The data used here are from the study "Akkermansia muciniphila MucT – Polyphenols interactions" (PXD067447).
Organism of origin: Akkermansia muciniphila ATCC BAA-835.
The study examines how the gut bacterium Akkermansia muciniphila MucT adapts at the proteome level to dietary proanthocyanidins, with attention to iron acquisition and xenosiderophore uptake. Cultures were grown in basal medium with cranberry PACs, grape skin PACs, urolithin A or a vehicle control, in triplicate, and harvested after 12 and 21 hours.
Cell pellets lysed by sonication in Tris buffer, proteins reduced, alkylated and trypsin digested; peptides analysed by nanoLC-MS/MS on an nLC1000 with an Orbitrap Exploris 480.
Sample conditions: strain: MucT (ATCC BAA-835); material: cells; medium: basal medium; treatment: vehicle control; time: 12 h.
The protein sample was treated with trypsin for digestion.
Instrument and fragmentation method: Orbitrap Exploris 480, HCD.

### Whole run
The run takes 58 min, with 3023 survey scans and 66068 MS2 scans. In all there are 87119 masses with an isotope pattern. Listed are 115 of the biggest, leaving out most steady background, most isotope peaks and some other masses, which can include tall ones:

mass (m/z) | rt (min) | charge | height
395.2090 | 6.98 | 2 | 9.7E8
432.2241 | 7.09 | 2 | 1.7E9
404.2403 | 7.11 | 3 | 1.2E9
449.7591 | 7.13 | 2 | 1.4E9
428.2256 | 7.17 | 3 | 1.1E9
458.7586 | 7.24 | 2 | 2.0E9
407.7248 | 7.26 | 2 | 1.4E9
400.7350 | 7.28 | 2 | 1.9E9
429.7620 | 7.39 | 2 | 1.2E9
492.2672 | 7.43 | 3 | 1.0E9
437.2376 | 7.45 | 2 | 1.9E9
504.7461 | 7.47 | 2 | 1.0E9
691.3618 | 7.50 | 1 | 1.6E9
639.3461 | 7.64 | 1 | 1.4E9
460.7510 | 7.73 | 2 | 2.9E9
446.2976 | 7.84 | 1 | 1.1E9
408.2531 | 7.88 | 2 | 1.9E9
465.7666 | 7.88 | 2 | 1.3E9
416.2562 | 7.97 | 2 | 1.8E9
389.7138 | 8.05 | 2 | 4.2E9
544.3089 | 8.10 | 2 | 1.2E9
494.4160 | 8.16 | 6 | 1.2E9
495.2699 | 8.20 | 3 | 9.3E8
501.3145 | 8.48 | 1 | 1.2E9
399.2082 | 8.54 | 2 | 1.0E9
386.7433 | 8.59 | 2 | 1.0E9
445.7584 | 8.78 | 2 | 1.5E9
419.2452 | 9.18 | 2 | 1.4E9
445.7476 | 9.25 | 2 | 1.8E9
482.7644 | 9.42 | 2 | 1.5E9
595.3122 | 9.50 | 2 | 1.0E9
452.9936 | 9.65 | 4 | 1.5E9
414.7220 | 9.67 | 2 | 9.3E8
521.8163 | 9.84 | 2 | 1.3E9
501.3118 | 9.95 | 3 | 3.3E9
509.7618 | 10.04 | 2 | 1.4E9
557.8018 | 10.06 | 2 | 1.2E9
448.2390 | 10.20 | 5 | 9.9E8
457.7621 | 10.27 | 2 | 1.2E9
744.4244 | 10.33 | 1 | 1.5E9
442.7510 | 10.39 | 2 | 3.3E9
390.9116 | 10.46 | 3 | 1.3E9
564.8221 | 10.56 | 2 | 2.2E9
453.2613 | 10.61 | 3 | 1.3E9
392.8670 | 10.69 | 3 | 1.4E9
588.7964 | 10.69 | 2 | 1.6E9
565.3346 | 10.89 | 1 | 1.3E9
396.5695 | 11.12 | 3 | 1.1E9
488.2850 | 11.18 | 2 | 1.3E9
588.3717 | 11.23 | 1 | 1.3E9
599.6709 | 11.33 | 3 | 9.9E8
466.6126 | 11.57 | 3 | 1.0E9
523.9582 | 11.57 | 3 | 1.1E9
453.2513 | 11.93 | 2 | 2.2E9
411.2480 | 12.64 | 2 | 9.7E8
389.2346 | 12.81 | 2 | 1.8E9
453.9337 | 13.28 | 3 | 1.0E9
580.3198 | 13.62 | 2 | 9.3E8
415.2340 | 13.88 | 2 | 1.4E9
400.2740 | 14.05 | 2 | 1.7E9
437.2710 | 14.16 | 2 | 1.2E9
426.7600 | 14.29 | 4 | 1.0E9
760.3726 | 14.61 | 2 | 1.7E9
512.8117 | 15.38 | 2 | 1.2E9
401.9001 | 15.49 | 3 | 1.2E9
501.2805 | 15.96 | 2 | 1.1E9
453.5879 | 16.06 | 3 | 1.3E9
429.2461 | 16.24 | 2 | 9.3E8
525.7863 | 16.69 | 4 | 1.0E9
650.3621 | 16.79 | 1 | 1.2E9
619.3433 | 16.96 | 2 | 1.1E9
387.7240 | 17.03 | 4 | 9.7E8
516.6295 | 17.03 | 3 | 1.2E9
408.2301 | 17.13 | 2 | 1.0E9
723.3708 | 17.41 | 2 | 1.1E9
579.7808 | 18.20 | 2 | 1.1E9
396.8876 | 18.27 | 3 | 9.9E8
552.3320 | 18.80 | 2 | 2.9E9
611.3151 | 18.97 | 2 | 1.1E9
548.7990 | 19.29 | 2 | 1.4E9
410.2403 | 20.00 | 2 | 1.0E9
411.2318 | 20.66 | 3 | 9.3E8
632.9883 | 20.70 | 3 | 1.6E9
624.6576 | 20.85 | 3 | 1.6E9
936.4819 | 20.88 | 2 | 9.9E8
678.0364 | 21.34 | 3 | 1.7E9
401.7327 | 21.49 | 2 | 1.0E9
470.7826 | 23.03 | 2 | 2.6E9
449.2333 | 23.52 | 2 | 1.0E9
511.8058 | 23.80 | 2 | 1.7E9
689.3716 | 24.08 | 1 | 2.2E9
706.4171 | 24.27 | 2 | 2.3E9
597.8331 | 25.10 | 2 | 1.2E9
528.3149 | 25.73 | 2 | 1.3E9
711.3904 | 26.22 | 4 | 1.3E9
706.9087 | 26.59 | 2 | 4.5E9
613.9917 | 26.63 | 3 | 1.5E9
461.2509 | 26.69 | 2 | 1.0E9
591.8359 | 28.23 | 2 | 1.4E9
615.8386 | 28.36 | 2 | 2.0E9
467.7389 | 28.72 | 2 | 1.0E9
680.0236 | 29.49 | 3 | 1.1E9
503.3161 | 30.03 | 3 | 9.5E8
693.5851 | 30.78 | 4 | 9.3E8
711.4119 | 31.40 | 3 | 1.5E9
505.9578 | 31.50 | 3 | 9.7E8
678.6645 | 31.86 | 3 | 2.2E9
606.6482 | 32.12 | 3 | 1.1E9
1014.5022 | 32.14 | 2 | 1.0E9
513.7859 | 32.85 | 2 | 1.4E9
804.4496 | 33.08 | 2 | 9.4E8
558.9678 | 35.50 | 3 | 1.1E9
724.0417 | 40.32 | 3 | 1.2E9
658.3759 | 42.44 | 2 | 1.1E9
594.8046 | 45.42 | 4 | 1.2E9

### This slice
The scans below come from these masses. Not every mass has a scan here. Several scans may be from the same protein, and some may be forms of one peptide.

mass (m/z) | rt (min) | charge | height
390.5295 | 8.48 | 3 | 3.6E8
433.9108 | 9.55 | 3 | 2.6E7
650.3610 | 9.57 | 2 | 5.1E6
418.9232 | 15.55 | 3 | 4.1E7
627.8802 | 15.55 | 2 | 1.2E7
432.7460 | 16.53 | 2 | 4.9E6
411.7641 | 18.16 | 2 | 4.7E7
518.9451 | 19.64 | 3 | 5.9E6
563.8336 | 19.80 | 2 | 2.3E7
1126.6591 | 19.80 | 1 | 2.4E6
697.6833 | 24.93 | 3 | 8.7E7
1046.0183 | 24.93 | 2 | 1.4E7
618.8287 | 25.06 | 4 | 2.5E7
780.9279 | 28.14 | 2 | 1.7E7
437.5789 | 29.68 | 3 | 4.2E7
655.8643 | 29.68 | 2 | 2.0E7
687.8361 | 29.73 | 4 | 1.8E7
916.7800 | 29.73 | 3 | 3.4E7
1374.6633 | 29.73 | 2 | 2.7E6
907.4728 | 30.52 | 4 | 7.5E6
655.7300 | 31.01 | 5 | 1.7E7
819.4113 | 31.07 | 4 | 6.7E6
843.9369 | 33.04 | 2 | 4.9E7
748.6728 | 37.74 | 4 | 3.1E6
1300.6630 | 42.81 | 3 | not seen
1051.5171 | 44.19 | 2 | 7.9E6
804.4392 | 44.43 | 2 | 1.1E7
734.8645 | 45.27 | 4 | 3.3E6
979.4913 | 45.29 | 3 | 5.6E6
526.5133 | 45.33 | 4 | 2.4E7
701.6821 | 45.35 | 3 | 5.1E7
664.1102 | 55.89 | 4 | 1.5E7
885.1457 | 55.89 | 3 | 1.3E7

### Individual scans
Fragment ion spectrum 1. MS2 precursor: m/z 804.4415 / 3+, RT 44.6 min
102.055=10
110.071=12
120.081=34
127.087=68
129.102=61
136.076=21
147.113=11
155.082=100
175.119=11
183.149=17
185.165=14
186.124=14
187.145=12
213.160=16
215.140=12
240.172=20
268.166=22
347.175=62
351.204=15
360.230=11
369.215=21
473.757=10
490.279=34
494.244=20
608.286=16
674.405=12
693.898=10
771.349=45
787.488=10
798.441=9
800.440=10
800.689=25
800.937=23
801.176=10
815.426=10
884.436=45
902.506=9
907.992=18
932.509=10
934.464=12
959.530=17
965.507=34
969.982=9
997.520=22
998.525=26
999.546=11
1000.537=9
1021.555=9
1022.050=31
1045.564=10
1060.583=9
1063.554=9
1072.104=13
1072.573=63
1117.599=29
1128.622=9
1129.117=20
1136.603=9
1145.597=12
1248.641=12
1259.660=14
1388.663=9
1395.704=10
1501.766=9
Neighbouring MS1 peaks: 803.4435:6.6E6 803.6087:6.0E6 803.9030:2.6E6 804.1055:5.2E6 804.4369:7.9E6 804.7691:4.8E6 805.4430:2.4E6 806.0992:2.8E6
Peptide candidates:
  GPITLDGKKLEN(deam)FLIYNFPCK (fairly high, 90%)
Protein: Beta-galactosidase (Amuc_1686, B2UM60)
Identified fragments: {"E immonium": 102.055, "F immonium": 120.081, "a(2)": 127.087, "y(1)-H2O": 129.102, "Y immonium": 136.076, "y(1)": 147.113, "b(2)": 155.082, "GK internal": 186.124, "IT-CO internal": 187.145, "IT internal": 215.140, "a(3)": 240.172, "b(3)": 268.166, "y(3)": 347.175, "b(4)-H2O": 351.204, "b(4)": 369.215, "y(4)": 494.244, "y(5)": 608.286, "y(6)": 771.349, "y(13)^2": 815.426, "y(7)": 884.436, "b(16)^2": 902.506, "y(15)^2": 907.992, "b(17)^2": 959.530, "y(16)^2": 965.507, "y(8)": 997.520, "y(8) iso1": 998.525, "y(17)^2": 1022.050, "y(18)-H2O^2": 1063.554, "y(18)^2": 1072.573, "y(19)^2": 1129.117, "y(11)": 1388.663, "y(12)": 1501.766}

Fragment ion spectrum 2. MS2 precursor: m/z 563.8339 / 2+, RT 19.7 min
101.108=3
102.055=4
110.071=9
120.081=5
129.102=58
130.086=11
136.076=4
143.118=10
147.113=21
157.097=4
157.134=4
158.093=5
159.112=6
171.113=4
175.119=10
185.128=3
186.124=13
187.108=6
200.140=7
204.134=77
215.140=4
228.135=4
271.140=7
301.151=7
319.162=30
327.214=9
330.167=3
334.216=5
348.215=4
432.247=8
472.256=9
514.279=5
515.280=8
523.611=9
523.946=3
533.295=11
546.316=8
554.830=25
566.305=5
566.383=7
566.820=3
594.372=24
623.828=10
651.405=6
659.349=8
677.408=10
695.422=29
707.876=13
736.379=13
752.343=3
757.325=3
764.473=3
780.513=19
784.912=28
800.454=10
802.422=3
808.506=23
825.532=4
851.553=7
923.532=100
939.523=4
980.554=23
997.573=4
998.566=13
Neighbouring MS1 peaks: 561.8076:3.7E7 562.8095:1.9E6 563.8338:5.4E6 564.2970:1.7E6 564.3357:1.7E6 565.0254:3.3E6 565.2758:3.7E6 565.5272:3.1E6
Peptide candidates:
  GIRGPITLDGK (high, 99%)
Protein: Beta-galactosidase (Amuc_1686, B2UM60)
Identified fragments: {"K immonium": 101.108, "y(1)-H2O": 129.102, "y(1)-NH3": 130.086, "a(2)": 143.118, "y(1)": 147.113, "b(2)": 171.113, "y(2)-H2O": 186.124, "y(2)-NH3": 187.108, "y(2)": 204.134, "IT internal": 215.140, "y(3)-H2O": 301.151, "y(3)": 319.162, "b(3)": 327.214, "TLD internal": 330.167, "b(7)^2": 348.215, "y(4)": 432.247, "y(5)-H2O": 515.280, "y(5)": 533.295, "p-H2O^2": 554.830, "b(6)": 594.372, "b(7)-H2O": 677.408, "b(7)": 695.422, "a(8)": 780.513, "y(8)": 800.454, "b(8)": 808.506, "b(9)": 923.532, "y(9)-NH3": 939.523, "b(10)": 980.554}

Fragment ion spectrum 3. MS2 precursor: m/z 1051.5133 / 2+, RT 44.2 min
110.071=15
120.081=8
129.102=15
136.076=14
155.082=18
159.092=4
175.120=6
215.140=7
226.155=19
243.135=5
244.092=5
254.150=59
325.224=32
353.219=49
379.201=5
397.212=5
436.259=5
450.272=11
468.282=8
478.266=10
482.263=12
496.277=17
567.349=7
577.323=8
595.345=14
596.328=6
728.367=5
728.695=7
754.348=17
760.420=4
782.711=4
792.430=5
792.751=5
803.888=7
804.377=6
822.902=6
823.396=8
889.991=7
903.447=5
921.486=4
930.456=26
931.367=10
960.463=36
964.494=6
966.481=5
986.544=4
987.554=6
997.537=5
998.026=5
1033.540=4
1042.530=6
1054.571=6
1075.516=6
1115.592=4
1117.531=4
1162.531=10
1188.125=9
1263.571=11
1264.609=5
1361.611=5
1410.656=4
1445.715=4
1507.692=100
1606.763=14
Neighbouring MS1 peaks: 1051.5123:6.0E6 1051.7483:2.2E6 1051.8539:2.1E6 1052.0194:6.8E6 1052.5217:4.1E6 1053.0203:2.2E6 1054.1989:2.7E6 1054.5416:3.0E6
Peptide candidates:
  ELPGVVPFTSDGPNDWMIK (fairly high, 90%)
Protein: Beta-galactosidase (Amuc_1686, B2UM60)
Identified fragments: {"F immonium": 120.081, "y(1)-H2O": 129.102, "PG internal": 155.082, "W immonium": 159.092, "a(2)": 215.140, "b(2)": 243.135, "PGV internal": 254.150, "PGVV internal": 353.219, "b(4)-H2O": 379.201, "b(4)": 397.212, "PGVVP internal": 450.272, "a(5)": 468.282, "b(5)-H2O": 478.266, "b(5)": 496.277, "a(6)": 567.349, "y(4)": 577.323, "b(6)": 595.345, "y(13)^2": 754.348, "y(14)^2": 803.888, "y(7)": 903.447, "y(17)^2": 930.456, "y(8)": 960.463, "p-H2O^2": 1042.530, "y(10)": 1162.531, "y(11)": 1263.571, "y(12)": 1410.656, "y(13)": 1507.692, "y(14)": 1606.763}

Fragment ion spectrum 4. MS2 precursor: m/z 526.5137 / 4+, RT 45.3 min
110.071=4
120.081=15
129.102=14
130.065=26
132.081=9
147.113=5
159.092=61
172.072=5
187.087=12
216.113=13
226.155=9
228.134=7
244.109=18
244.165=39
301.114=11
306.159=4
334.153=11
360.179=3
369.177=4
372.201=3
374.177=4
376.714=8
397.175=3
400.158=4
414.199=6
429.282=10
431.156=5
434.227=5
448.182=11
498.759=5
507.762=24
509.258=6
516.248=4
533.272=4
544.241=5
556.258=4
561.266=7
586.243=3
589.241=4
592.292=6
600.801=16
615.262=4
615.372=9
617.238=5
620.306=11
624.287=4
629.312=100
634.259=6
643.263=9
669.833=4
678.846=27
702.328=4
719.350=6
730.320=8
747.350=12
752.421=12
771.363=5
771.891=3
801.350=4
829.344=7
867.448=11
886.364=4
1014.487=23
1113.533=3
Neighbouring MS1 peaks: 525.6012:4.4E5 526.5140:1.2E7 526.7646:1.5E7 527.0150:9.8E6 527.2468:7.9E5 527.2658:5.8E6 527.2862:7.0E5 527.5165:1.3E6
Peptide candidates:
  INGEFWVGWFDHWGKPK (high, 99%)
Protein: Beta-galactosidase (Amuc_1686, B2UM60)
Identified fragments: {"H immonium": 110.071, "F immonium": 120.081, "y(1)-H2O": 129.102, "y(1)": 147.113, "W immonium": 159.092, "NG internal": 172.072, "GW-CO internal": 216.113, "y(2)-H2O": 226.155, "b(2)": 228.134, "GW internal": 244.109, "y(2)": 244.165, "NGE internal": 301.114, "FW-CO internal": 306.159, "FW internal": 334.153, "WGK internal": 372.201, "y(6)^2": 376.714, "b(4)-NH3": 397.175, "b(4)": 414.199, "y(4)": 429.282, "y(7)^2": 434.227, "NGEF internal": 448.182, "y(8)-H2O^2": 498.759, "y(8)^2": 507.762, "HWGK internal": 509.258, "a(5)": 533.272, "b(5)-NH3": 544.241, "b(5)": 561.266, "WFDH internal": 586.243, "y(9)-NH3^2": 592.292, "y(9)^2": 600.801, "y(10)-H2O^2": 620.306, "y(10)^2": 629.312, "y(11)^2": 678.846, "a(6)": 719.350, "b(6)-NH3": 730.320, "b(6)": 747.350, "y(6)": 752.421, "y(12)^2": 771.891, "y(7)": 867.448}

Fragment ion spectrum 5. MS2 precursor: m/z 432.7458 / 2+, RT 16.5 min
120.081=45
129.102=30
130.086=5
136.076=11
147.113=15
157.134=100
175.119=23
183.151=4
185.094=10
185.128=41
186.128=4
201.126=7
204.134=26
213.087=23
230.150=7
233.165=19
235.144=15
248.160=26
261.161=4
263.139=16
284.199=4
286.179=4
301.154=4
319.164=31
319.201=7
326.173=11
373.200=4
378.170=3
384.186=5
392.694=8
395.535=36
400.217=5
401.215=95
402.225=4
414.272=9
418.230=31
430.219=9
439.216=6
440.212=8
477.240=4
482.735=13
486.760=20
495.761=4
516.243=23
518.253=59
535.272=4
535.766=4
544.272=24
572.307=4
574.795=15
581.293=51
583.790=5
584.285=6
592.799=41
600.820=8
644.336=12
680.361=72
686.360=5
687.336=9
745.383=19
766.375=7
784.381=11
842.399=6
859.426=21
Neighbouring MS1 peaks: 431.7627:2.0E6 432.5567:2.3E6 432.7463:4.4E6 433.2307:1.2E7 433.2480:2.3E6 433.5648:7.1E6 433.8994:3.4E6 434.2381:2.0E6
Peptide candidates:
  AIVYVDGK (high, 99%)
Protein: Beta-galactosidase (Amuc_1686, B2UM60)
Identified fragments: {"y(1)-H2O": 129.102, "y(1)-NH3": 130.086, "Y immonium": 136.076, "y(1)": 147.113, "a(2)": 157.134, "b(2)": 185.128, "y(2)": 204.134, "b(3)": 284.199, "y(3)-H2O": 301.154, "y(3)": 319.164, "y(4)-H2O": 400.217, "y(4)": 418.230, "y(5)": 581.293, "y(6)": 680.361}
Likely interfering peptide: LPDLNTKDPER, charge 3, m/z 433.23; its peaks: y(1) 175.119, b(3) 326.173, y(3) 401.215, y(4) 516.243, y(5) 644.336, y(6) 745.383, y(7) 859.426

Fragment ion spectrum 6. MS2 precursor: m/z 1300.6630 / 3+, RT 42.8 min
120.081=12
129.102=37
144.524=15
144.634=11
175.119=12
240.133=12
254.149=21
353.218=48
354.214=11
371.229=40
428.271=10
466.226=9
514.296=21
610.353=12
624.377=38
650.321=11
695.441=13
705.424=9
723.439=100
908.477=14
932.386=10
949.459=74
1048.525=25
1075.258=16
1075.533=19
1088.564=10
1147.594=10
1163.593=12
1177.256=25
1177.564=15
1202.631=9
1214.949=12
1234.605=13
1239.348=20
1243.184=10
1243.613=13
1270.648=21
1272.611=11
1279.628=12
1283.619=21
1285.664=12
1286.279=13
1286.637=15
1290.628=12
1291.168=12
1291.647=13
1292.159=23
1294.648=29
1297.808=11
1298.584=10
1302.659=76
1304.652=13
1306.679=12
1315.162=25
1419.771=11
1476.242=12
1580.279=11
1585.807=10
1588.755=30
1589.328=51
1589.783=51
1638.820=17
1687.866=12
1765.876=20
Peptide candidates:
  KELPGVVPFTSDGPNDWMIKN(deam)GTLPGVVPAMNFGGGAK via the M+1 peak (fairly high, 90%)
Protein: Beta-galactosidase (Amuc_1686, B2UM60)
Identified fragments: {"F immonium": 120.081, "y(1)-H2O": 129.102, "b(2)-H2O": 240.133, "b(5)-H2O^2": 254.149, "b(3)-H2O": 353.218, "b(3)": 371.229, "b(6)": 624.377, "y(7)": 650.321, "a(7)": 695.441, "b(7)-H2O": 705.424, "b(7)": 723.439, "y(19)^2": 908.477, "y(10)": 949.459, "y(11)": 1048.525, "y(12)": 1147.594, "b(23)-NH3^2": 1234.605, "y(25)^2": 1286.637, "b(24)-H2O^2": 1290.628, "p-NH3^3": 1294.648, "y(26)^2": 1315.162, "y(31)^2": 1588.755, "y(18)": 1687.866}

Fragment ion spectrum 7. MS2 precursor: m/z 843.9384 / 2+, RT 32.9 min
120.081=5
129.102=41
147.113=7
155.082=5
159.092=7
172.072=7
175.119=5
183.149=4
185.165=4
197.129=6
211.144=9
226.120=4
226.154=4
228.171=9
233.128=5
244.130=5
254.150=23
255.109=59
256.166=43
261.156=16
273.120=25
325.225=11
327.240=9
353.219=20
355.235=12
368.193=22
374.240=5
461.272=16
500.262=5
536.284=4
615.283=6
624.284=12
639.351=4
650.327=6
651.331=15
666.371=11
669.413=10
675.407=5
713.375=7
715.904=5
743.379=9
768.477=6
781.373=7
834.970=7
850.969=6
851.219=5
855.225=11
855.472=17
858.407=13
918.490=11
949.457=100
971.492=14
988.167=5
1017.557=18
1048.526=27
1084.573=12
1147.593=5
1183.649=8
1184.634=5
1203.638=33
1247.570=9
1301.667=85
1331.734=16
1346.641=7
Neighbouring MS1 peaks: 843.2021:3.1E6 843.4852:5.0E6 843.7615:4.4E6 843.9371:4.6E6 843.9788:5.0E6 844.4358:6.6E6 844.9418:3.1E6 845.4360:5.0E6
Peptide candidates:
  NGTLPGVVPAMNFGGGAK (high, 99%)
Protein: Beta-galactosidase (Amuc_1686, B2UM60)
Identified fragments: {"F immonium": 120.081, "y(1)-H2O": 129.102, "y(1)": 147.113, "PG internal": 155.082, "b(2)": 172.072, "LP-CO internal": 183.149, "VP internal": 197.129, "LP internal": 211.144, "PGV internal": 254.150, "b(3)-H2O": 255.109, "GVV internal": 256.166, "b(3)": 273.120, "PGVV internal": 353.219, "b(4)-H2O": 368.193, "y(6)": 536.284, "b(7)": 639.351, "y(7)": 650.327, "y(14)^2": 651.331, "y(8)": 781.373, "y(10)": 949.457, "y(11)": 1048.526, "y(12)": 1147.593, "y(14)": 1301.667}

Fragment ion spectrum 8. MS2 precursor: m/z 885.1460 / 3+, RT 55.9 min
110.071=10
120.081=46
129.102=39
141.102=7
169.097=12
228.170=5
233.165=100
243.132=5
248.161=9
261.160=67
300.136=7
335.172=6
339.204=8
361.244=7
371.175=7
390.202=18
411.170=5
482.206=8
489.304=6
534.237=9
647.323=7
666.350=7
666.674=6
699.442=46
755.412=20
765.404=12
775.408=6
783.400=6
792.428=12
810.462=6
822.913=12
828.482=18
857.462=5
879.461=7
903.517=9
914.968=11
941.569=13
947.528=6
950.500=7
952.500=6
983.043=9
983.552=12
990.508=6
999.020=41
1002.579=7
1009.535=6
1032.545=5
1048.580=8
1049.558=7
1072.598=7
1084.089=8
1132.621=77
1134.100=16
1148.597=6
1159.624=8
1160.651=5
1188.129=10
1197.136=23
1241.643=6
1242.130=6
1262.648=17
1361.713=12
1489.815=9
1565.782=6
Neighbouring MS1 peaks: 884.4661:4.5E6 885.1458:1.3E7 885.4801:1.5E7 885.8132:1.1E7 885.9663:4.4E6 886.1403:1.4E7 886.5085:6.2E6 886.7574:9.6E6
Peptide candidates:
  FLEPAMAYLKKVCSMLEPLQITK (high, 99%)
Protein: Beta-galactosidase (Amuc_1686, B2UM60)
Identified fragments: {"F immonium": 120.081, "y(1)-H2O": 129.102, "PA-CO internal": 141.102, "PA internal": 169.097, "KV internal": 228.170, "a(2)": 233.165, "LE internal": 243.132, "y(2)": 248.161, "b(2)": 261.160, "PAM internal": 300.136, "PLQ internal": 339.204, "y(3)": 361.244, "PAMA internal": 371.175, "b(3)": 390.202, "y(4)": 489.304, "PAMAY internal": 534.237, "PAMAYL internal": 647.323, "y(6)": 699.442, "y(20)^3": 755.412, "y(7)-H2O": 810.462, "y(7)": 828.482, "p-NH3^3": 879.461, "y(8)": 941.569, "y(16)^2": 947.528, "y(17)^2": 983.043, "y(17)^2 iso1": 983.552, "y(18)^2": 1048.580, "y(9)": 1072.598, "y(19)^2": 1084.089, "y(20)^2": 1132.621, "y(10)": 1159.624, "y(21)-H2O^2": 1188.129, "y(21)^2": 1197.136, "y(11)": 1262.648, "y(12)": 1361.713, "y(13)": 1489.815}

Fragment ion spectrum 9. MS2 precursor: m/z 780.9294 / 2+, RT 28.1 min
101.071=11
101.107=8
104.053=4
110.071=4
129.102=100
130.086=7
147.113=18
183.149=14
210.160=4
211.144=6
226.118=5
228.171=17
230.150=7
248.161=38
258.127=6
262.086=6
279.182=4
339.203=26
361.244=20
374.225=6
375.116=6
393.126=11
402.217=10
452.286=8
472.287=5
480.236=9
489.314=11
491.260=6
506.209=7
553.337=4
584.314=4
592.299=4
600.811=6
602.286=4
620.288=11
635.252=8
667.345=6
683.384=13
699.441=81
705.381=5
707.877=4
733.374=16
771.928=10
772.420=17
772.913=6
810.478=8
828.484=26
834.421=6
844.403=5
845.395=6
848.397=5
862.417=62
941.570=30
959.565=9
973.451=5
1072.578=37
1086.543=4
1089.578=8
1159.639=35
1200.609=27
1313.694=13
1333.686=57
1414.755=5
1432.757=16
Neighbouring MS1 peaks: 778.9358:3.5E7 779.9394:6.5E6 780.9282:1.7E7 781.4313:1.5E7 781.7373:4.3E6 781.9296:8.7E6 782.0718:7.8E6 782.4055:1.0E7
Relative to scan 8, the neutral mass is about 1092.57 Da lighter. Shared peaks include scan 8's y(2), y(3), y(6), y(7), y(8) and y(10).
Peptide candidates:
  KVC(pam)SMLEPLQITK (fairly high, 90%)
Protein: Beta-galactosidase (Amuc_1686, B2UM60)
Identified fragments: {"Q immonium": 101.071, "a(1)": 101.107, "M immonium": 104.053, "y(1)-H2O": 129.102, "y(1)-NH3": 130.086, "y(1)": 147.113, "b(2)-H2O": 210.160, "b(2)-NH3": 211.144, "b(2)": 228.171, "y(2)-H2O": 230.150, "y(2)": 248.161, "C(pam)S internal": 262.086, "PLQ internal": 339.203, "y(3)": 361.244, "a(3)": 374.225, "C(pam)SM-H2O internal": 375.116, "C(pam)SM internal": 393.126, "b(3)": 402.217, "PLQI internal": 452.286, "b(8)^2": 480.236, "C(pam)SML internal": 506.209, "PLQIT internal": 553.337, "b(10)-NH3^2": 592.299, "b(10)^2": 600.811, "b(5)": 620.288, "y(11)^2": 667.345, "y(6)": 699.441, "a(6)": 705.381, "b(12)^2": 707.877, "b(6)": 733.374, "p-H2O^2": 771.928, "p-NH3^2": 772.420, "y(7)-H2O": 810.478, "y(7)": 828.484, "a(7)": 834.421, "b(7)-H2O": 844.403, "b(7)-NH3": 845.395, "b(7)": 862.417, "y(8)": 941.570, "y(10)": 1159.639, "b(10)": 1200.609, "b(11)": 1313.694, "y(11)": 1333.686, "b(12)": 1414.755, "y(12)": 1432.757}

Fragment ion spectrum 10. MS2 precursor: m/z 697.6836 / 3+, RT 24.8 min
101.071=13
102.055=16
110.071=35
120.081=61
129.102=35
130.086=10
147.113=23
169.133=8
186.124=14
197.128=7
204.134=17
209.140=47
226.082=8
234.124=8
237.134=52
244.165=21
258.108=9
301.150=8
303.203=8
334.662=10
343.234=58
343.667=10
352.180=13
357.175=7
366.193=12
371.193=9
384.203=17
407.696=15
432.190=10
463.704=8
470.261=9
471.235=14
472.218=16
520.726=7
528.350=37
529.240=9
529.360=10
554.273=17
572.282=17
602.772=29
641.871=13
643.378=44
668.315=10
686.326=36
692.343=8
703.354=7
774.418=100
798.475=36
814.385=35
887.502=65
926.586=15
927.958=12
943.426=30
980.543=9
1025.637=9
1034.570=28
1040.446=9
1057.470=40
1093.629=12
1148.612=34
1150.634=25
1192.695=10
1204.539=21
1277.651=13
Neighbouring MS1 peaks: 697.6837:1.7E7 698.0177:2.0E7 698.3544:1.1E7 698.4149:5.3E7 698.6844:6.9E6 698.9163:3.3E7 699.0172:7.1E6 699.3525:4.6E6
Peptide candidates:
  HVFSTNQENFLMDGKPVK (high, 99%)
Protein: Beta-galactosidase (Amuc_1686, B2UM60)
Identified fragments: {"Q immonium": 101.071, "E immonium": 102.055, "H immonium": 110.071, "F immonium": 120.081, "y(1)-H2O": 129.102, "y(1)-NH3": 130.086, "y(1)": 147.113, "PV-CO internal": 169.133, "GK internal": 186.124, "PV internal": 197.128, "a(2)": 209.140, "b(2)": 237.134, "QE internal": 258.108, "DGK internal": 301.150, "b(6)-H2O^2": 334.662, "y(3)": 343.234, "b(6)^2": 343.667, "b(3)-H2O": 366.193, "b(3)": 384.203, "b(7)^2": 407.696, "MDGK internal": 432.190, "b(8)-NH3^2": 463.704, "b(4)": 471.235, "b(8)^2": 472.218, "b(9)-NH3^2": 520.726, "y(5)": 528.350, "b(9)^2": 529.240, "b(5)-H2O": 554.273, "b(5)": 572.282, "b(10)^2": 602.772, "y(6)": 643.378, "b(6)-H2O": 668.315, "b(6)": 686.326, "y(7)": 774.418, "b(7)": 814.385, "y(8)": 887.502, "y(16)^2": 927.958, "b(8)": 943.426, "y(9)": 1034.570, "b(9)-NH3": 1040.446, "b(9)": 1057.470, "y(10)": 1148.612, "b(10)": 1204.539, "y(11)": 1277.651}
Likely interfering peptide: IGAEVKPGDILVGK, charge 2, m/z 698.42; its peaks: y(2) 204.134, y(3) 303.203, b(4) 371.193, b(5) 470.261, y(8) 798.475, b(10) 980.543, y(10) 1025.637, b(11) 1093.629, b(12) 1192.695

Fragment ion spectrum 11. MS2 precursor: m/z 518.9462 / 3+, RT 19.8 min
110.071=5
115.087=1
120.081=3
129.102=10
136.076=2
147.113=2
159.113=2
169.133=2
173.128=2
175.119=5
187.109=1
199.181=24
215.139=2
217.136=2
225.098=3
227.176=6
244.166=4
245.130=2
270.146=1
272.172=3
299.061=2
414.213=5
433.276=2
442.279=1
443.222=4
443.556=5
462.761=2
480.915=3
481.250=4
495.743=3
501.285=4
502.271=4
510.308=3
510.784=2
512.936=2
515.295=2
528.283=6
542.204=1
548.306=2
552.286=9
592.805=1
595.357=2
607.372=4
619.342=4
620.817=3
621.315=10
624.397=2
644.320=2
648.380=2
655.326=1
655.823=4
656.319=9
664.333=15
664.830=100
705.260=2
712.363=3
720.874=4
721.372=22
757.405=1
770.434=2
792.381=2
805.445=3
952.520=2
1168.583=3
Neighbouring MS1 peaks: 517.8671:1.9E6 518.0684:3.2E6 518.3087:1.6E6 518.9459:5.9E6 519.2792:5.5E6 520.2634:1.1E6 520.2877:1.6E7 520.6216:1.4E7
Peptide candidates:
  IISGEMHYPRVPR (high, 99%)
Protein: Beta-galactosidase (Amuc_1686, B2UM60)
Identified fragments: {"H immonium": 110.071, "Y immonium": 136.076, "y(1)": 175.119, "a(2)": 199.181, "b(2)": 227.176, "y(2)": 272.172, "y(11)^3": 443.556, "y(7)^2": 462.761, "y(12)^3": 481.250, "y(8)^2": 528.283, "y(5)-NH3": 607.372, "y(10)^2": 621.315, "y(5)": 624.397, "y(11)-H2O^2": 655.823, "y(11)-NH3^2": 656.319, "y(11)^2": 664.830, "y(12)-H2O^2": 712.363, "y(12)^2": 721.372, "y(6)-NH3": 770.434}
Likely interfering peptide: VSTVSEFSVADGKTK, charge 3, m/z 518.94; its peaks: y(1) 147.113, b(2) 187.109, y(4) 433.276, y(5) 548.306, y(6) 619.342, y(8) 805.445, y(11) 1168.583

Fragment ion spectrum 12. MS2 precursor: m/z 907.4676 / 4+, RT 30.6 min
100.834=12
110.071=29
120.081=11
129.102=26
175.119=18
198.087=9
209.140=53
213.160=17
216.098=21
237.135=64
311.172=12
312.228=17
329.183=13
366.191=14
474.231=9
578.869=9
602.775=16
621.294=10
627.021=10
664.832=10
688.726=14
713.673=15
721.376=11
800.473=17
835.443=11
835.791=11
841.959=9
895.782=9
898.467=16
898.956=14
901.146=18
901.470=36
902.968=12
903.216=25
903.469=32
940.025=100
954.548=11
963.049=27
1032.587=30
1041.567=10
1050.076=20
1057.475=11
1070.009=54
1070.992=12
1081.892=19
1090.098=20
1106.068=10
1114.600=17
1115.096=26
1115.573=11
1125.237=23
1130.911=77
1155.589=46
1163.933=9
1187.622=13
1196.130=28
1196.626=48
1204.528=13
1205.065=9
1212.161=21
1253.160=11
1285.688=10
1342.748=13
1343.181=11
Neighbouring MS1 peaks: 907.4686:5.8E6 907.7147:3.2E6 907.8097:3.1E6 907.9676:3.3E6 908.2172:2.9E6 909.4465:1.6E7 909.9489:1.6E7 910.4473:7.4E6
Compared with scan 10, the neutral mass is about 1535.81 Da heavier. Recurring here: that scan's b(2), b(9) and b(10)^2.
Peptide candidates:
  HVFSTNQENFLMDGKPVKIISGEMHYPRVPR (fairly high, 90%)
Protein: Beta-galactosidase (Amuc_1686, B2UM60)
Identified fragments: {"H immonium": 110.071, "F immonium": 120.081, "y(1)": 175.119, "TN-H2O internal": 198.087, "a(2)": 209.140, "TN internal": 216.098, "b(2)": 237.135, "b(3)-H2O": 366.191, "b(10)^2": 602.775, "y(16)^3": 627.021, "y(11)^2": 664.832, "y(18)^3": 688.726, "y(12)^2": 721.376, "y(14)^2": 841.959, "p-H2O^4": 902.968, "p-NH3^4": 903.216, "p-NH3^4 iso1": 903.469, "y(16)^2": 940.025, "y(18)^2": 1032.587, "b(9)": 1057.475, "y(28)^3": 1081.892, "y(19)^2": 1090.098, "y(29)^3": 1130.911, "y(30)^3": 1163.933, "y(21)^2": 1212.161, "y(22)^2": 1285.688, "b(24)-H2O^2": 1343.181}

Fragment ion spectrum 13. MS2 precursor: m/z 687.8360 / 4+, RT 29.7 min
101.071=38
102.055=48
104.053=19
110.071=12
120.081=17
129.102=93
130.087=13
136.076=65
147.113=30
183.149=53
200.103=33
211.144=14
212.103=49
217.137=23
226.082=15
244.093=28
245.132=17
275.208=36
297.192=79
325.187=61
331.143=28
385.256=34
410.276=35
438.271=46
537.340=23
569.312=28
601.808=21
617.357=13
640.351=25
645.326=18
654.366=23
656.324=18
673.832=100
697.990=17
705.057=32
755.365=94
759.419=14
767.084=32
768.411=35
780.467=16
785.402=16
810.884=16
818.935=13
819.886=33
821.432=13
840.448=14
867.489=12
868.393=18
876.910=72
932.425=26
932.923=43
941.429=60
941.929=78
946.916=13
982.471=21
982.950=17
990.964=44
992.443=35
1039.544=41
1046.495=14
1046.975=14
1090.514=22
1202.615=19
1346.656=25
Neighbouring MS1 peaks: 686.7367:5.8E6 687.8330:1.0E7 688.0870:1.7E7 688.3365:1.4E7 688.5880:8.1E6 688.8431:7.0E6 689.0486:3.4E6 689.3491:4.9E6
Peptide candidates:
  GGPIIMAQVENEYGSYGSDKDYVKK (high, 99%)
Protein: Beta-galactosidase (Amuc_1686, B2UM60)
Identified fragments: {"Q immonium": 101.071, "E immonium": 102.055, "M immonium": 104.053, "y(1)-H2O": 129.102, "y(1)-NH3": 130.087, "Y immonium": 136.076, "y(1)": 147.113, "PI-CO internal": 183.149, "AQ internal": 200.103, "PI internal": 211.144, "b(3)": 212.103, "IM-CO internal": 217.137, "EN-H2O internal": 226.082, "EN internal": 244.093, "IM internal": 245.132, "y(2)": 275.208, "a(4)": 297.192, "b(4)": 325.187, "MAQ internal": 331.143, "a(5)": 410.276, "b(5)": 438.271, "y(4)": 537.340, "b(6)": 569.312, "y(10)^2": 601.808, "b(7)": 640.351, "y(11)^2": 645.326, "PIIMAQ internal": 654.366, "y(12)^2": 673.832, "y(13)^2": 755.365, "b(8)": 768.411, "y(6)": 780.467, "y(14)-H2O^2": 810.884, "y(14)^2": 819.886, "y(15)-NH3^2": 868.393, "y(15)^2": 876.910, "y(16)-H2O^2": 932.425, "y(16)-NH3^2": 932.923, "y(16)^2": 941.429, "y(16)^2 iso1": 941.929, "y(17)^2": 990.964, "y(9)": 1039.544, "y(19)^2": 1090.514, "y(10)": 1202.615, "y(12)": 1346.656}

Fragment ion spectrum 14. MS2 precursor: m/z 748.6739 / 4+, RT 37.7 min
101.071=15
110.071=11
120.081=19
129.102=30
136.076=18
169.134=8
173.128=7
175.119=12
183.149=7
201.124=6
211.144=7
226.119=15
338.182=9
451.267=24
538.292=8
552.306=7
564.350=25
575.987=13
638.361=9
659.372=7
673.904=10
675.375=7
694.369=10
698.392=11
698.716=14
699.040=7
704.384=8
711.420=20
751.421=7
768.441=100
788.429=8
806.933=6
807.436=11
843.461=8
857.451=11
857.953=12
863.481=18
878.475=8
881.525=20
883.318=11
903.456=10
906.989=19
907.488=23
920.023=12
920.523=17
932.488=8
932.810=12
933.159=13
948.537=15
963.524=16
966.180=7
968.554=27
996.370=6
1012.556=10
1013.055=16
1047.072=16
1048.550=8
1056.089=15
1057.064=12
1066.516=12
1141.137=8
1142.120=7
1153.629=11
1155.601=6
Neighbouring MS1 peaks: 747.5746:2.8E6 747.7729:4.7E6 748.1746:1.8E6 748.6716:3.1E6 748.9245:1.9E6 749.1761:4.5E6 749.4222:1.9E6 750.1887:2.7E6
Peptide candidates:
  LPQPVIRKEPVHMEALGQSLGFILYR (high, 99%)
Protein: Beta-galactosidase (Amuc_1686, B2UM60)
Identified fragments: {"Q immonium": 101.071, "H immonium": 110.071, "F immonium": 120.081, "Y immonium": 136.076, "SL-CO internal": 173.128, "y(1)": 175.119, "a(2)": 183.149, "SL internal": 201.124, "b(2)": 211.144, "PQ internal": 226.119, "y(2)": 338.182, "y(3)": 451.267, "b(14)^3": 552.306, "y(4)": 564.350, "b(15)^3": 575.987, "b(18)^3": 675.375, "b(19)^3": 704.384, "y(5)": 711.420, "y(6)-NH3": 751.421, "y(6)": 768.441, "b(15)^2": 863.481, "y(7)": 881.525, "b(16)^2": 920.023, "b(16)^2 iso1": 920.523, "b(17)^2": 948.537, "y(8)": 968.554, "b(18)^2": 1012.556, "b(18)^2 iso1": 1013.055, "b(19)-H2O^2": 1047.072, "b(21)^2": 1141.137, "y(10)": 1153.629}

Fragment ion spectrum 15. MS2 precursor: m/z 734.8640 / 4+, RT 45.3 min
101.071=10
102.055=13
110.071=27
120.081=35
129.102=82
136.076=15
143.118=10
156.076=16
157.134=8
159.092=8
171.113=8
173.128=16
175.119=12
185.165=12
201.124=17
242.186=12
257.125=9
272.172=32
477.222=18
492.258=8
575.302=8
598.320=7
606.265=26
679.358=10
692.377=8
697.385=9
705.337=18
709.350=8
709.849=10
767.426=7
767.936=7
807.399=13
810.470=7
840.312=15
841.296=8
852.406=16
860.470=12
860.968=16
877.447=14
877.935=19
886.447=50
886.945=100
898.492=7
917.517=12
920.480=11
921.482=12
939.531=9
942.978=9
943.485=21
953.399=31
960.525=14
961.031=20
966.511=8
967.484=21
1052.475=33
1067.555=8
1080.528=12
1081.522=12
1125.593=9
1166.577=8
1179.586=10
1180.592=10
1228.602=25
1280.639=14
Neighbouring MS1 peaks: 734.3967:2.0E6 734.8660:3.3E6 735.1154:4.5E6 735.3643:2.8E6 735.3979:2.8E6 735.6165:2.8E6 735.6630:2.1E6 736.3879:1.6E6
Peptide candidates:
  YKQDSCDIVIPSGLHTVDIFVENMGR (high, 99%)
Protein: Beta-galactosidase (Amuc_1686, B2UM60)
Identified fragments: {"Q immonium": 101.071, "E immonium": 102.055, "H immonium": 110.071, "F immonium": 120.081, "Y immonium": 136.076, "y(1)": 175.119, "y(4)": 477.222, "PSGLH internal": 492.258, "y(5)": 606.265, "y(6)": 705.337, "y(12)^2": 709.350, "y(12)^2 iso1": 709.849, "b(7)": 840.312, "y(7)": 852.406, "y(16)-H2O^2": 877.447, "y(16)-NH3^2": 877.935, "y(16)^2": 886.447, "y(16)^2 iso1": 886.945, "y(17)^2": 942.978, "b(8)": 953.399, "b(9)": 1052.475, "y(9)": 1080.528, "y(10)": 1179.586, "y(10) iso1": 1180.592, "y(11)": 1280.639}
Likely interfering peptide: LKCWELVEVLTH, charge 2, m/z 735.40; its peaks: y(1) 156.076, b(2) 242.186, y(2) 257.125, y(5) 598.320, y(6) 697.385, y(7) 810.470, y(9) 1125.593, y(10) 1228.602

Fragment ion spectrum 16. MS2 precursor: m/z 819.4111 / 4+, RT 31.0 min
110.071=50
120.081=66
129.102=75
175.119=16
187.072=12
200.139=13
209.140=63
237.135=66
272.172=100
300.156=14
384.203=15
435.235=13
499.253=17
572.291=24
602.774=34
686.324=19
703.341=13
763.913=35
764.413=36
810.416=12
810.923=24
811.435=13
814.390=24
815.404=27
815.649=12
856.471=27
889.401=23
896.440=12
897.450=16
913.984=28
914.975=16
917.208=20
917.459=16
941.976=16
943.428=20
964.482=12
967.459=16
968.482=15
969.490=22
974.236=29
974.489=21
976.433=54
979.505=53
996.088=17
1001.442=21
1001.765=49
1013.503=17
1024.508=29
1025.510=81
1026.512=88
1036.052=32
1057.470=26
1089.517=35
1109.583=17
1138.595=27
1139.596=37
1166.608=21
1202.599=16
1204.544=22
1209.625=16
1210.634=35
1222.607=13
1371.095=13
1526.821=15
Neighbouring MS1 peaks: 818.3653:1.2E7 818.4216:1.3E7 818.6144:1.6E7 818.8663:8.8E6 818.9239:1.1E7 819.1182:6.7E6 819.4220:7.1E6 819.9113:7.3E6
Relative to scan 12, this peptide measures about 352.23 Da lighter. Shared peaks include that scan's b(2), b(9), b(10)^2 and y(1). Moved by the same mass, divided by the ion's charge: that scan's y(16)^2 to 763.913 (y(13)^2 here), y(18)^2 to 856.471 (y(15)^2 here), y(19)^2 to 913.984 (y(16)^2 here), y(21)^2 to 1036.052 (y(18)^2 here), y(22)^2 to 1109.583 (y(19)^2 here).
Peptide candidates:
  HVFSTNQENFLMDGKPVKIISGEMHYPR (high, 99%)
Protein: Beta-galactosidase (Amuc_1686, B2UM60)
Identified fragments: {"H immonium": 110.071, "F immonium": 120.081, "y(1)": 175.119, "GE internal": 187.072, "a(2)": 209.140, "b(2)": 237.135, "y(2)": 272.172, "b(3)": 384.203, "y(3)": 435.235, "b(5)": 572.291, "b(10)^2": 602.774, "b(6)": 686.324, "y(5)": 703.341, "y(13)^2": 763.913, "y(13)^2 iso1": 764.413, "b(7)": 814.390, "y(15)^2": 856.471, "y(7)": 889.401, "y(16)^2": 913.984, "b(8)": 943.428, "y(25)^3": 964.482, "y(8)": 976.433, "y(17)^2": 979.505, "y(26)^3": 1013.503, "y(18)^2": 1036.052, "b(9)": 1057.470, "y(9)": 1089.517, "y(19)^2": 1109.583, "y(20)^2": 1166.608, "y(10)": 1202.599, "b(10)": 1204.544, "y(21)-NH3^2": 1222.607, "y(13)": 1526.821}

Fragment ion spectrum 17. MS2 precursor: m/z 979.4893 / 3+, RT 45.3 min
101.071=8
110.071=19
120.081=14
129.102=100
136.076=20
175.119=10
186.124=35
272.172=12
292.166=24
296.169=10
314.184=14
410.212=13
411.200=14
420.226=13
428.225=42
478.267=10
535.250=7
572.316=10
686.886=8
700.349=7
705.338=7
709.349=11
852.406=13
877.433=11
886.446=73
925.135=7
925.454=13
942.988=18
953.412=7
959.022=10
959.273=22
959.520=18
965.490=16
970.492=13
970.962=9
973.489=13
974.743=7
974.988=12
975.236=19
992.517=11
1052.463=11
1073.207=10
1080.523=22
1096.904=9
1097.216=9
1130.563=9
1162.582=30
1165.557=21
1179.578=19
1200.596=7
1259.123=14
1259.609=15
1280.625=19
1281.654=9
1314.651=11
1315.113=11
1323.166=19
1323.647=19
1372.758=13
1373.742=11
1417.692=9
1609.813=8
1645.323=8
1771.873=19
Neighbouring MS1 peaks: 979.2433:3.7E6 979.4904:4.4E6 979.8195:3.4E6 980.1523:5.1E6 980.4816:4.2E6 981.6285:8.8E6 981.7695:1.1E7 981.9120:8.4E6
The same neutral mass as scan 15, in a different charge state and at about the same time. Shared peaks include that scan's y(6), y(7), y(9), y(10), y(11), y(12)^2, y(16)^2 and y(17)^2.
Peptide candidates:
  YKQDSCDIVIPSGLHTVDIFVENMGR (fairly high, 90%)
Protein: Beta-galactosidase (Amuc_1686, B2UM60)
Identified fragments: {"Q immonium": 101.071, "H immonium": 110.071, "F immonium": 120.081, "Y immonium": 136.076, "y(1)": 175.119, "b(2)": 292.166, "b(3)": 420.226, "b(4)": 535.250, "y(12)-H2O^2": 700.349, "y(6)": 705.338, "y(12)^2": 709.349, "y(7)": 852.406, "y(16)-H2O^2": 877.433, "y(16)^2": 886.446, "y(25)^3": 925.135, "y(17)^2": 942.988, "b(8)": 953.412, "y(8)": 965.490, "p-H2O^3": 973.489, "y(18)^2": 992.517, "b(9)": 1052.463, "y(9)": 1080.523, "b(10)": 1165.557, "y(10)": 1179.578, "y(23)^2": 1259.123, "y(11)": 1280.625, "y(12)": 1417.692, "y(16)": 1771.873}

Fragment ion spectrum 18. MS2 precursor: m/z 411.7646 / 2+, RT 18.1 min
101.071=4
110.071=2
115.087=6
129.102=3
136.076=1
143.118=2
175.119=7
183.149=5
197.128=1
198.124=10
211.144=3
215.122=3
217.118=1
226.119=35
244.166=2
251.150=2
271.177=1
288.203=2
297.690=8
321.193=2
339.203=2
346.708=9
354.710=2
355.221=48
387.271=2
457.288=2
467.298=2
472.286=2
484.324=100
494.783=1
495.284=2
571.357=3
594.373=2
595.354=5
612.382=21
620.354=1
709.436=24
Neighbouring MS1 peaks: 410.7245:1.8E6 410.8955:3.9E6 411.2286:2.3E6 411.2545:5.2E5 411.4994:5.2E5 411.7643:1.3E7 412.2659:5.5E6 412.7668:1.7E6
Peptide candidates:
  LPQPVIR (low, 50%)
  IPQPVIR (low, 50%)
Protein: Beta-galactosidase (Amuc_1686, B2UM60)
Identified fragments for the first candidate: {"Q immonium": 101.071, "y(1)": 175.119, "a(2)": 183.149, "PV internal": 197.128, "PQ-CO internal": 198.124, "b(2)": 211.144, "PQ internal": 226.119, "y(2)-NH3": 271.177, "y(2)": 288.203, "b(3)-H2O": 321.193, "b(3)": 339.203, "y(6)-NH3^2": 346.708, "y(6)^2": 355.221, "y(3)": 387.271, "y(4)-NH3": 467.298, "y(4)": 484.324, "y(5)-NH3": 595.354, "y(5)": 612.382, "y(6)": 709.436}

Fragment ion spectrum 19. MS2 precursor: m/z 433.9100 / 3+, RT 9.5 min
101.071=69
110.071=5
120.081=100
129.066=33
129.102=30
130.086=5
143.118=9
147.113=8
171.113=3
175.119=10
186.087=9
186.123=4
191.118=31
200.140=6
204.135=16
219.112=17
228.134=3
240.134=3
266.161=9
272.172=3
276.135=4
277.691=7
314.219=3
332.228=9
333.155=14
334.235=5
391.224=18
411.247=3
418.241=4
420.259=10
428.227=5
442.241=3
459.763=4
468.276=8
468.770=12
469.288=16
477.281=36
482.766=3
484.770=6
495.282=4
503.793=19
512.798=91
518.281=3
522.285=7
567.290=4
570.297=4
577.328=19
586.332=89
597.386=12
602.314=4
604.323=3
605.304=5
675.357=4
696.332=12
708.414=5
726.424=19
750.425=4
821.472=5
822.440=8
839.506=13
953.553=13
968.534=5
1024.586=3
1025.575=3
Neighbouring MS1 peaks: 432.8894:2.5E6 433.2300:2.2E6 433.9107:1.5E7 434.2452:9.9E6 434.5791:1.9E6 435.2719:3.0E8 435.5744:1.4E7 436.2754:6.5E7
Peptide candidates:
  GAFANLEKHKGK (high, 99%)
Protein: Beta-galactosidase (Amuc_1686, B2UM60)
Identified fragments: {"a(2)": 101.071, "H immonium": 110.071, "F immonium": 120.081, "b(2)": 129.066, "y(1)-H2O": 129.102, "y(1)-NH3": 130.086, "y(1)": 147.113, "AN internal": 186.087, "y(2)-H2O": 186.123, "AF-CO internal": 191.118, "NL-CO internal": 200.140, "y(2)": 204.135, "AF internal": 219.112, "NL internal": 228.134, "KH internal": 266.161, "b(3)": 276.135, "y(3)-H2O": 314.219, "y(3)": 332.228, "FAN internal": 333.155, "y(10)^3": 391.224, "y(7)^2": 420.259, "y(8)-H2O^2": 468.276, "y(8)-NH3^2": 468.770, "y(4)": 469.288, "y(8)^2": 477.281, "y(9)-H2O^2": 503.793, "y(9)^2": 512.798, "y(10)-H2O^2": 577.328, "y(10)^2": 586.332, "y(5)": 597.386, "y(6)-H2O": 708.414, "y(6)": 726.424, "y(7)": 839.506, "y(8)": 953.553, "y(9)": 1024.586}

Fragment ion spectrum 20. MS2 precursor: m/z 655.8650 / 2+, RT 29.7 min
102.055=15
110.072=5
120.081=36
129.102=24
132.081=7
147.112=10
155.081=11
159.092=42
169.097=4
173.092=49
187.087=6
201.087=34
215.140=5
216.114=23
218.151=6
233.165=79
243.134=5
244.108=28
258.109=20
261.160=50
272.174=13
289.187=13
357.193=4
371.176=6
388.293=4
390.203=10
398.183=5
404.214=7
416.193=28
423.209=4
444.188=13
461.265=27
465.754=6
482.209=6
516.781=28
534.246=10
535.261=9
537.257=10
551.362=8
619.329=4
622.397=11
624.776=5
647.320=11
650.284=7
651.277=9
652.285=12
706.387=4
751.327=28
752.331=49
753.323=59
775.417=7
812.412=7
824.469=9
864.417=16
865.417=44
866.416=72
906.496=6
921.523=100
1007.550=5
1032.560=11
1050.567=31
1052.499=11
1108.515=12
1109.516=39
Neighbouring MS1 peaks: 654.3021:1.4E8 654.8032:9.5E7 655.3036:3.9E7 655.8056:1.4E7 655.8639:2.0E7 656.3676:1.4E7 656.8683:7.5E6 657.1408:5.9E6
Compared with scan 8, this peptide measures about 1342.70 Da lighter. Recurring here: scan 8's b(2) and b(3). Moved by the same mass, divided by the ion's charge: that scan's y(13) to 147.112 (y(1) here), y(20)^2 to 461.265 (y(8)^2 here).
Peptide candidates:
  FLEPAMAYLKK (high, 99%)
Protein: Beta-galactosidase (Amuc_1686, B2UM60)
Identified fragments: {"E immonium": 102.055, "F immonium": 120.081, "y(1)-H2O": 129.102, "y(1)": 147.112, "a(2)": 233.165, "b(2)": 261.160, "PAMA internal": 371.176, "y(3)": 388.293, "b(3)": 390.203, "y(8)^2": 461.265, "y(9)-H2O^2": 516.781, "y(4)": 551.362, "y(5)": 622.397, "PAMAYL internal": 647.320, "y(7)": 824.469, "y(8)": 921.523, "y(9)-H2O": 1032.560, "y(9)": 1050.567}

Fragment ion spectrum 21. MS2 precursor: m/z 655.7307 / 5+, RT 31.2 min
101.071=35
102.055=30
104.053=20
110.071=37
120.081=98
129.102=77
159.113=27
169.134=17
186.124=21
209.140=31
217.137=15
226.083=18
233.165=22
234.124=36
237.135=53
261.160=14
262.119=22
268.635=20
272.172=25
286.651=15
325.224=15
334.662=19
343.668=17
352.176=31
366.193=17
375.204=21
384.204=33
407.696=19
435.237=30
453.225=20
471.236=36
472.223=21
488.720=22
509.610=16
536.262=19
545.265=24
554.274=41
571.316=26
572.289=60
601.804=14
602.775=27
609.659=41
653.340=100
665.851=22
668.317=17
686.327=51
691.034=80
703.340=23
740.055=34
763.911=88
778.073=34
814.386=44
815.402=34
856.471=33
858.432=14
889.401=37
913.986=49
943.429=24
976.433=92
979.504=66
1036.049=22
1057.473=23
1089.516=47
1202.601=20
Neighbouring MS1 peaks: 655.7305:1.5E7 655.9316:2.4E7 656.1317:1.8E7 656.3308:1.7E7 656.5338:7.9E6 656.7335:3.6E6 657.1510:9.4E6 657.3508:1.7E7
The same neutral mass as scan 16, in a different charge state and at about the same time. The peaks in common include that scan's y(8), y(9), y(10), y(13)^2, y(15)^2, y(16)^2, y(17)^2 and y(18)^2.
Peptide candidates:
  HVFSTNQENFLMDGKPVKIISGEMHYPR (high, 99%)
Protein: Beta-galactosidase (Amuc_1686, B2UM60)
Identified fragments: {"Q immonium": 101.071, "E immonium": 102.055, "M immonium": 104.053, "H immonium": 110.071, "F immonium": 120.081, "GK internal": 186.124, "a(2)": 209.140, "FL-CO internal": 233.165, "NF-CO internal": 234.124, "b(2)": 237.135, "FL internal": 261.160, "NF internal": 262.119, "y(2)": 272.172, "KPV internal": 325.224, "b(6)-H2O^2": 334.662, "b(6)^2": 343.668, "b(3)-H2O": 366.193, "NFL internal": 375.204, "b(3)": 384.204, "b(7)^2": 407.696, "y(3)": 435.237, "b(4)-H2O": 453.225, "b(4)": 471.236, "b(8)^2": 472.223, "y(8)^2": 488.720, "y(13)^3": 509.610, "y(9)-H2O^2": 536.262, "y(9)^2": 545.265, "b(5)-H2O": 554.274, "y(15)^3": 571.316, "b(5)": 572.289, "y(10)^2": 601.804, "b(10)^2": 602.775, "y(16)^3": 609.659, "y(17)^3": 653.340, "y(11)^2": 665.851, "b(6)-H2O": 668.317, "b(6)": 686.327, "y(18)^3": 691.034, "y(5)": 703.340, "y(19)^3": 740.055, "y(13)^2": 763.911, "y(20)^3": 778.073, "b(7)": 814.386, "y(15)^2": 856.471, "y(7)": 889.401, "y(16)^2": 913.986, "b(8)": 943.429, "y(8)": 976.433, "y(17)^2": 979.504, "y(18)^2": 1036.049, "b(9)": 1057.473, "y(9)": 1089.516, "y(10)": 1202.601}

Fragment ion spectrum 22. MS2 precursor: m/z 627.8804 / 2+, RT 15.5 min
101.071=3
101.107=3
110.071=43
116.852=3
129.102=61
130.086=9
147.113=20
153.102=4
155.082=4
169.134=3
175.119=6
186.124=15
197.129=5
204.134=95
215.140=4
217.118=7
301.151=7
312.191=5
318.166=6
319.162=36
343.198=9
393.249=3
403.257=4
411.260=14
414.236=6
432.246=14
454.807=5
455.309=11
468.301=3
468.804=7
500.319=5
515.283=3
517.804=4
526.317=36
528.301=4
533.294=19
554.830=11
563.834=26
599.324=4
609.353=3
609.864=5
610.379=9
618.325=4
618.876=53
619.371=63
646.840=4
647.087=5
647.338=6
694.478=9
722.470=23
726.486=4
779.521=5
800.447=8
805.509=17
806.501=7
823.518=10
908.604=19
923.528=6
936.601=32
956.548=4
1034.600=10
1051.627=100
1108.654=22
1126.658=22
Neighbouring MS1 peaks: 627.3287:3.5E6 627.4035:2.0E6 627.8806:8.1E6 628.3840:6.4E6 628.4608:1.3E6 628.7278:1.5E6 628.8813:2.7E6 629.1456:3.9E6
Relative to scan 2, the neutral mass is about 128.09 Da heavier. Recurring here: that scan's y(1), y(2), y(3), y(4), y(5) and y(8). Shifted by that mass: scan 2's b(3) to 455.309 (b(4) here), b(6) to 722.470 (b(7) here), b(7) to 823.518 (b(8) here), b(8) to 936.601 (b(9) here), b(9) to 1051.627 (b(10) here).
Peptide candidates:
  KGIRGPITLDGK (high, 99%)
Protein: Beta-galactosidase (Amuc_1686, B2UM60)
Identified fragments: {"a(1)": 101.107, "y(1)-H2O": 129.102, "y(1)-NH3": 130.086, "y(1)": 147.113, "GP internal": 155.082, "b(2)": 186.124, "IT-H2O internal": 197.129, "y(2)": 204.134, "IT internal": 215.140, "y(3)-H2O": 301.151, "PIT internal": 312.191, "y(3)": 319.162, "b(8)-H2O^2": 403.257, "y(4)-H2O": 414.236, "y(4)": 432.246, "b(4)": 455.309, "b(9)^2": 468.804, "y(5)-H2O": 515.283, "b(10)-NH3^2": 517.804, "b(10)^2": 526.317, "y(5)": 533.294, "b(11)^2": 554.830, "y(11)^2": 563.834, "p-H2O^2": 618.876, "p-NH3^2": 619.371, "a(7)": 694.478, "b(7)": 722.470, "y(8)": 800.447, "b(8)-H2O": 805.509, "b(8)": 823.518, "a(9)": 908.604, "b(9)": 936.601, "y(9)": 956.548, "b(10)-NH3": 1034.600, "b(10)": 1051.627, "b(11)": 1108.654, "y(11)": 1126.658}

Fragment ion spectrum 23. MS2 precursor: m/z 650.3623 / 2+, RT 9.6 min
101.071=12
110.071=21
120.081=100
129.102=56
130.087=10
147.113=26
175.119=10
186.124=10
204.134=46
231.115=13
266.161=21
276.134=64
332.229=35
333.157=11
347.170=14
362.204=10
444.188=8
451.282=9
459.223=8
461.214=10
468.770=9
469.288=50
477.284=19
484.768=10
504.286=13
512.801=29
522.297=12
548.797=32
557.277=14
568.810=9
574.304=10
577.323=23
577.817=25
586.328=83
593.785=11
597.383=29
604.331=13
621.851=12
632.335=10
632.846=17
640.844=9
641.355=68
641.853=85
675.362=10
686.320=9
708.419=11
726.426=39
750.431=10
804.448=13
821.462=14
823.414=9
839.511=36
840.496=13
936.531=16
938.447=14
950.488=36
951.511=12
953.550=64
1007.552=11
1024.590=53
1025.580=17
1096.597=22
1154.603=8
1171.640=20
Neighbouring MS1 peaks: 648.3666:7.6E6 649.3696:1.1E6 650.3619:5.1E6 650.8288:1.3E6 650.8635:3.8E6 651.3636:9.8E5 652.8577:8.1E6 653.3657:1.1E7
The same neutral mass as scan 19, at another charge and at about the same time. Recurring here: scan 19's y(5), y(6), y(7), y(8), y(8)^2, y(9), y(9)^2 and y(10)^2.
Peptide candidates:
  GAFANLEKHKGK (high, 99%)
Protein: Beta-galactosidase (Amuc_1686, B2UM60)
Identified fragments: {"a(2)": 101.071, "H immonium": 110.071, "F immonium": 120.081, "y(1)-H2O": 129.102, "y(1)-NH3": 130.087, "y(1)": 147.113, "y(2)-H2O": 186.124, "y(2)": 204.134, "KH internal": 266.161, "b(3)": 276.134, "y(3)": 332.229, "FAN internal": 333.157, "b(4)": 347.170, "b(5)-NH3": 444.188, "b(5)": 461.214, "y(8)-NH3^2": 468.770, "y(4)": 469.288, "y(8)^2": 477.284, "y(9)-NH3^2": 504.286, "y(9)^2": 512.801, "b(10)^2": 548.797, "b(6)-NH3": 557.277, "b(6)": 574.304, "y(10)-H2O^2": 577.323, "y(10)-NH3^2": 577.817, "y(10)^2": 586.328, "y(5)": 597.383, "y(11)^2": 621.851, "p-H2O^2": 641.355, "p-NH3^2": 641.853, "b(7)-NH3": 686.320, "y(6)-H2O": 708.419, "y(6)": 726.426, "y(7)": 839.511, "y(8)-NH3": 936.531, "b(9)-H2O": 950.488, "y(8)": 953.550, "y(9)-NH3": 1007.552, "y(9)": 1024.590, "b(10)": 1096.597}

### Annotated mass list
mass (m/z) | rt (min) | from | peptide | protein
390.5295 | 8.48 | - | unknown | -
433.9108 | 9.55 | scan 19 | GAFANLEKHKGK | Beta-galactosidase (B2UM60)
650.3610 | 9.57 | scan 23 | GAFANLEKHKGK | Beta-galactosidase (B2UM60)
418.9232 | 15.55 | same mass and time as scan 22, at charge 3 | KGIRGPITLDGK | Beta-galactosidase (B2UM60)
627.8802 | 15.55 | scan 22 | KGIRGPITLDGK | Beta-galactosidase (B2UM60)
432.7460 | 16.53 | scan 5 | AIVYVDGK | Beta-galactosidase (B2UM60)
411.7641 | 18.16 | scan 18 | LPQPVIR (I or L uncertain) | Beta-galactosidase (B2UM60)
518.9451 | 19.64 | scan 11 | IISGEMHYPRVPR | Beta-galactosidase (B2UM60)
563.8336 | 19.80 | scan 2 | GIRGPITLDGK | Beta-galactosidase (B2UM60)
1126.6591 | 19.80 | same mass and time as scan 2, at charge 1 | GIRGPITLDGK | Beta-galactosidase (B2UM60)
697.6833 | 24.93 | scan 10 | HVFSTNQENFLMDGKPVK | Beta-galactosidase (B2UM60)
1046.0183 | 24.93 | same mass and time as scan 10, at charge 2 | HVFSTNQENFLMDGKPVK | Beta-galactosidase (B2UM60)
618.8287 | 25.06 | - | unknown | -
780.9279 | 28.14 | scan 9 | KVC(pam)SMLEPLQITK | Beta-galactosidase (B2UM60)
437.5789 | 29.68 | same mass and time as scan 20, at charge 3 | FLEPAMAYLKK | Beta-galactosidase (B2UM60)
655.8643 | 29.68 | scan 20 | FLEPAMAYLKK | Beta-galactosidase (B2UM60)
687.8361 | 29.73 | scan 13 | GGPIIMAQVENEYGSYGSDKDYVKK | Beta-galactosidase (B2UM60)
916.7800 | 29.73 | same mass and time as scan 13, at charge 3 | GGPIIMAQVENEYGSYGSDKDYVKK | Beta-galactosidase (B2UM60)
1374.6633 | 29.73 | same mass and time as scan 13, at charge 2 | GGPIIMAQVENEYGSYGSDKDYVKK | Beta-galactosidase (B2UM60)
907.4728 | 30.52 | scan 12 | HVFSTNQENFLMDGKPVKIISGEMHYPRVPR | Beta-galactosidase (B2UM60)
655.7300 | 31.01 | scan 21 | HVFSTNQENFLMDGKPVKIISGEMHYPR | Beta-galactosidase (B2UM60)
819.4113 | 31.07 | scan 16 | HVFSTNQENFLMDGKPVKIISGEMHYPR | Beta-galactosidase (B2UM60)
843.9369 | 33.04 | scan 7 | NGTLPGVVPAMNFGGGAK | Beta-galactosidase (B2UM60)
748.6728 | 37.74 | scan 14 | LPQPVIRKEPVHMEALGQSLGFILYR | Beta-galactosidase (B2UM60)
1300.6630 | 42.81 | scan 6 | KELPGVVPFTSDGPNDWMIKN(deam)GTLPGVVPAMNFGGGAK via the M+1 peak | Beta-galactosidase (B2UM60)
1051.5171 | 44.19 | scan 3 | ELPGVVPFTSDGPNDWMIK | Beta-galactosidase (B2UM60)
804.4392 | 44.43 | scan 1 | GPITLDGKKLEN(deam)FLIYNFPCK | Beta-galactosidase (B2UM60)
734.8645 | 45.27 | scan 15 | YKQDSCDIVIPSGLHTVDIFVENMGR | Beta-galactosidase (B2UM60)
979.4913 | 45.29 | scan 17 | YKQDSCDIVIPSGLHTVDIFVENMGR | Beta-galactosidase (B2UM60)
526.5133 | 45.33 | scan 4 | INGEFWVGWFDHWGKPK | Beta-galactosidase (B2UM60)
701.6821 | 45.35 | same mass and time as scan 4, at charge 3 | INGEFWVGWFDHWGKPK | Beta-galactosidase (B2UM60)
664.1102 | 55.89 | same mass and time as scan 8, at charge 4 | FLEPAMAYLKKVCSMLEPLQITK | Beta-galactosidase (B2UM60)
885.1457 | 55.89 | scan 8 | FLEPAMAYLKKVCSMLEPLQITK | Beta-galactosidase (B2UM60)

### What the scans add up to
- Scans 1, 2, 3, 4, 5, 6, 7, 8, 9, 10, 11, 12, 13, 14, 15, 16, 17, 18, 19, 20, 21, 22 and 23: 20 peptides of Beta-galactosidase (Amuc_1686, B2UM60). These scans cover residues 32-62, 154-201, 208-257, 261-277, 389-414, 434-441, 450-475 and 487-511 of its 780 residues.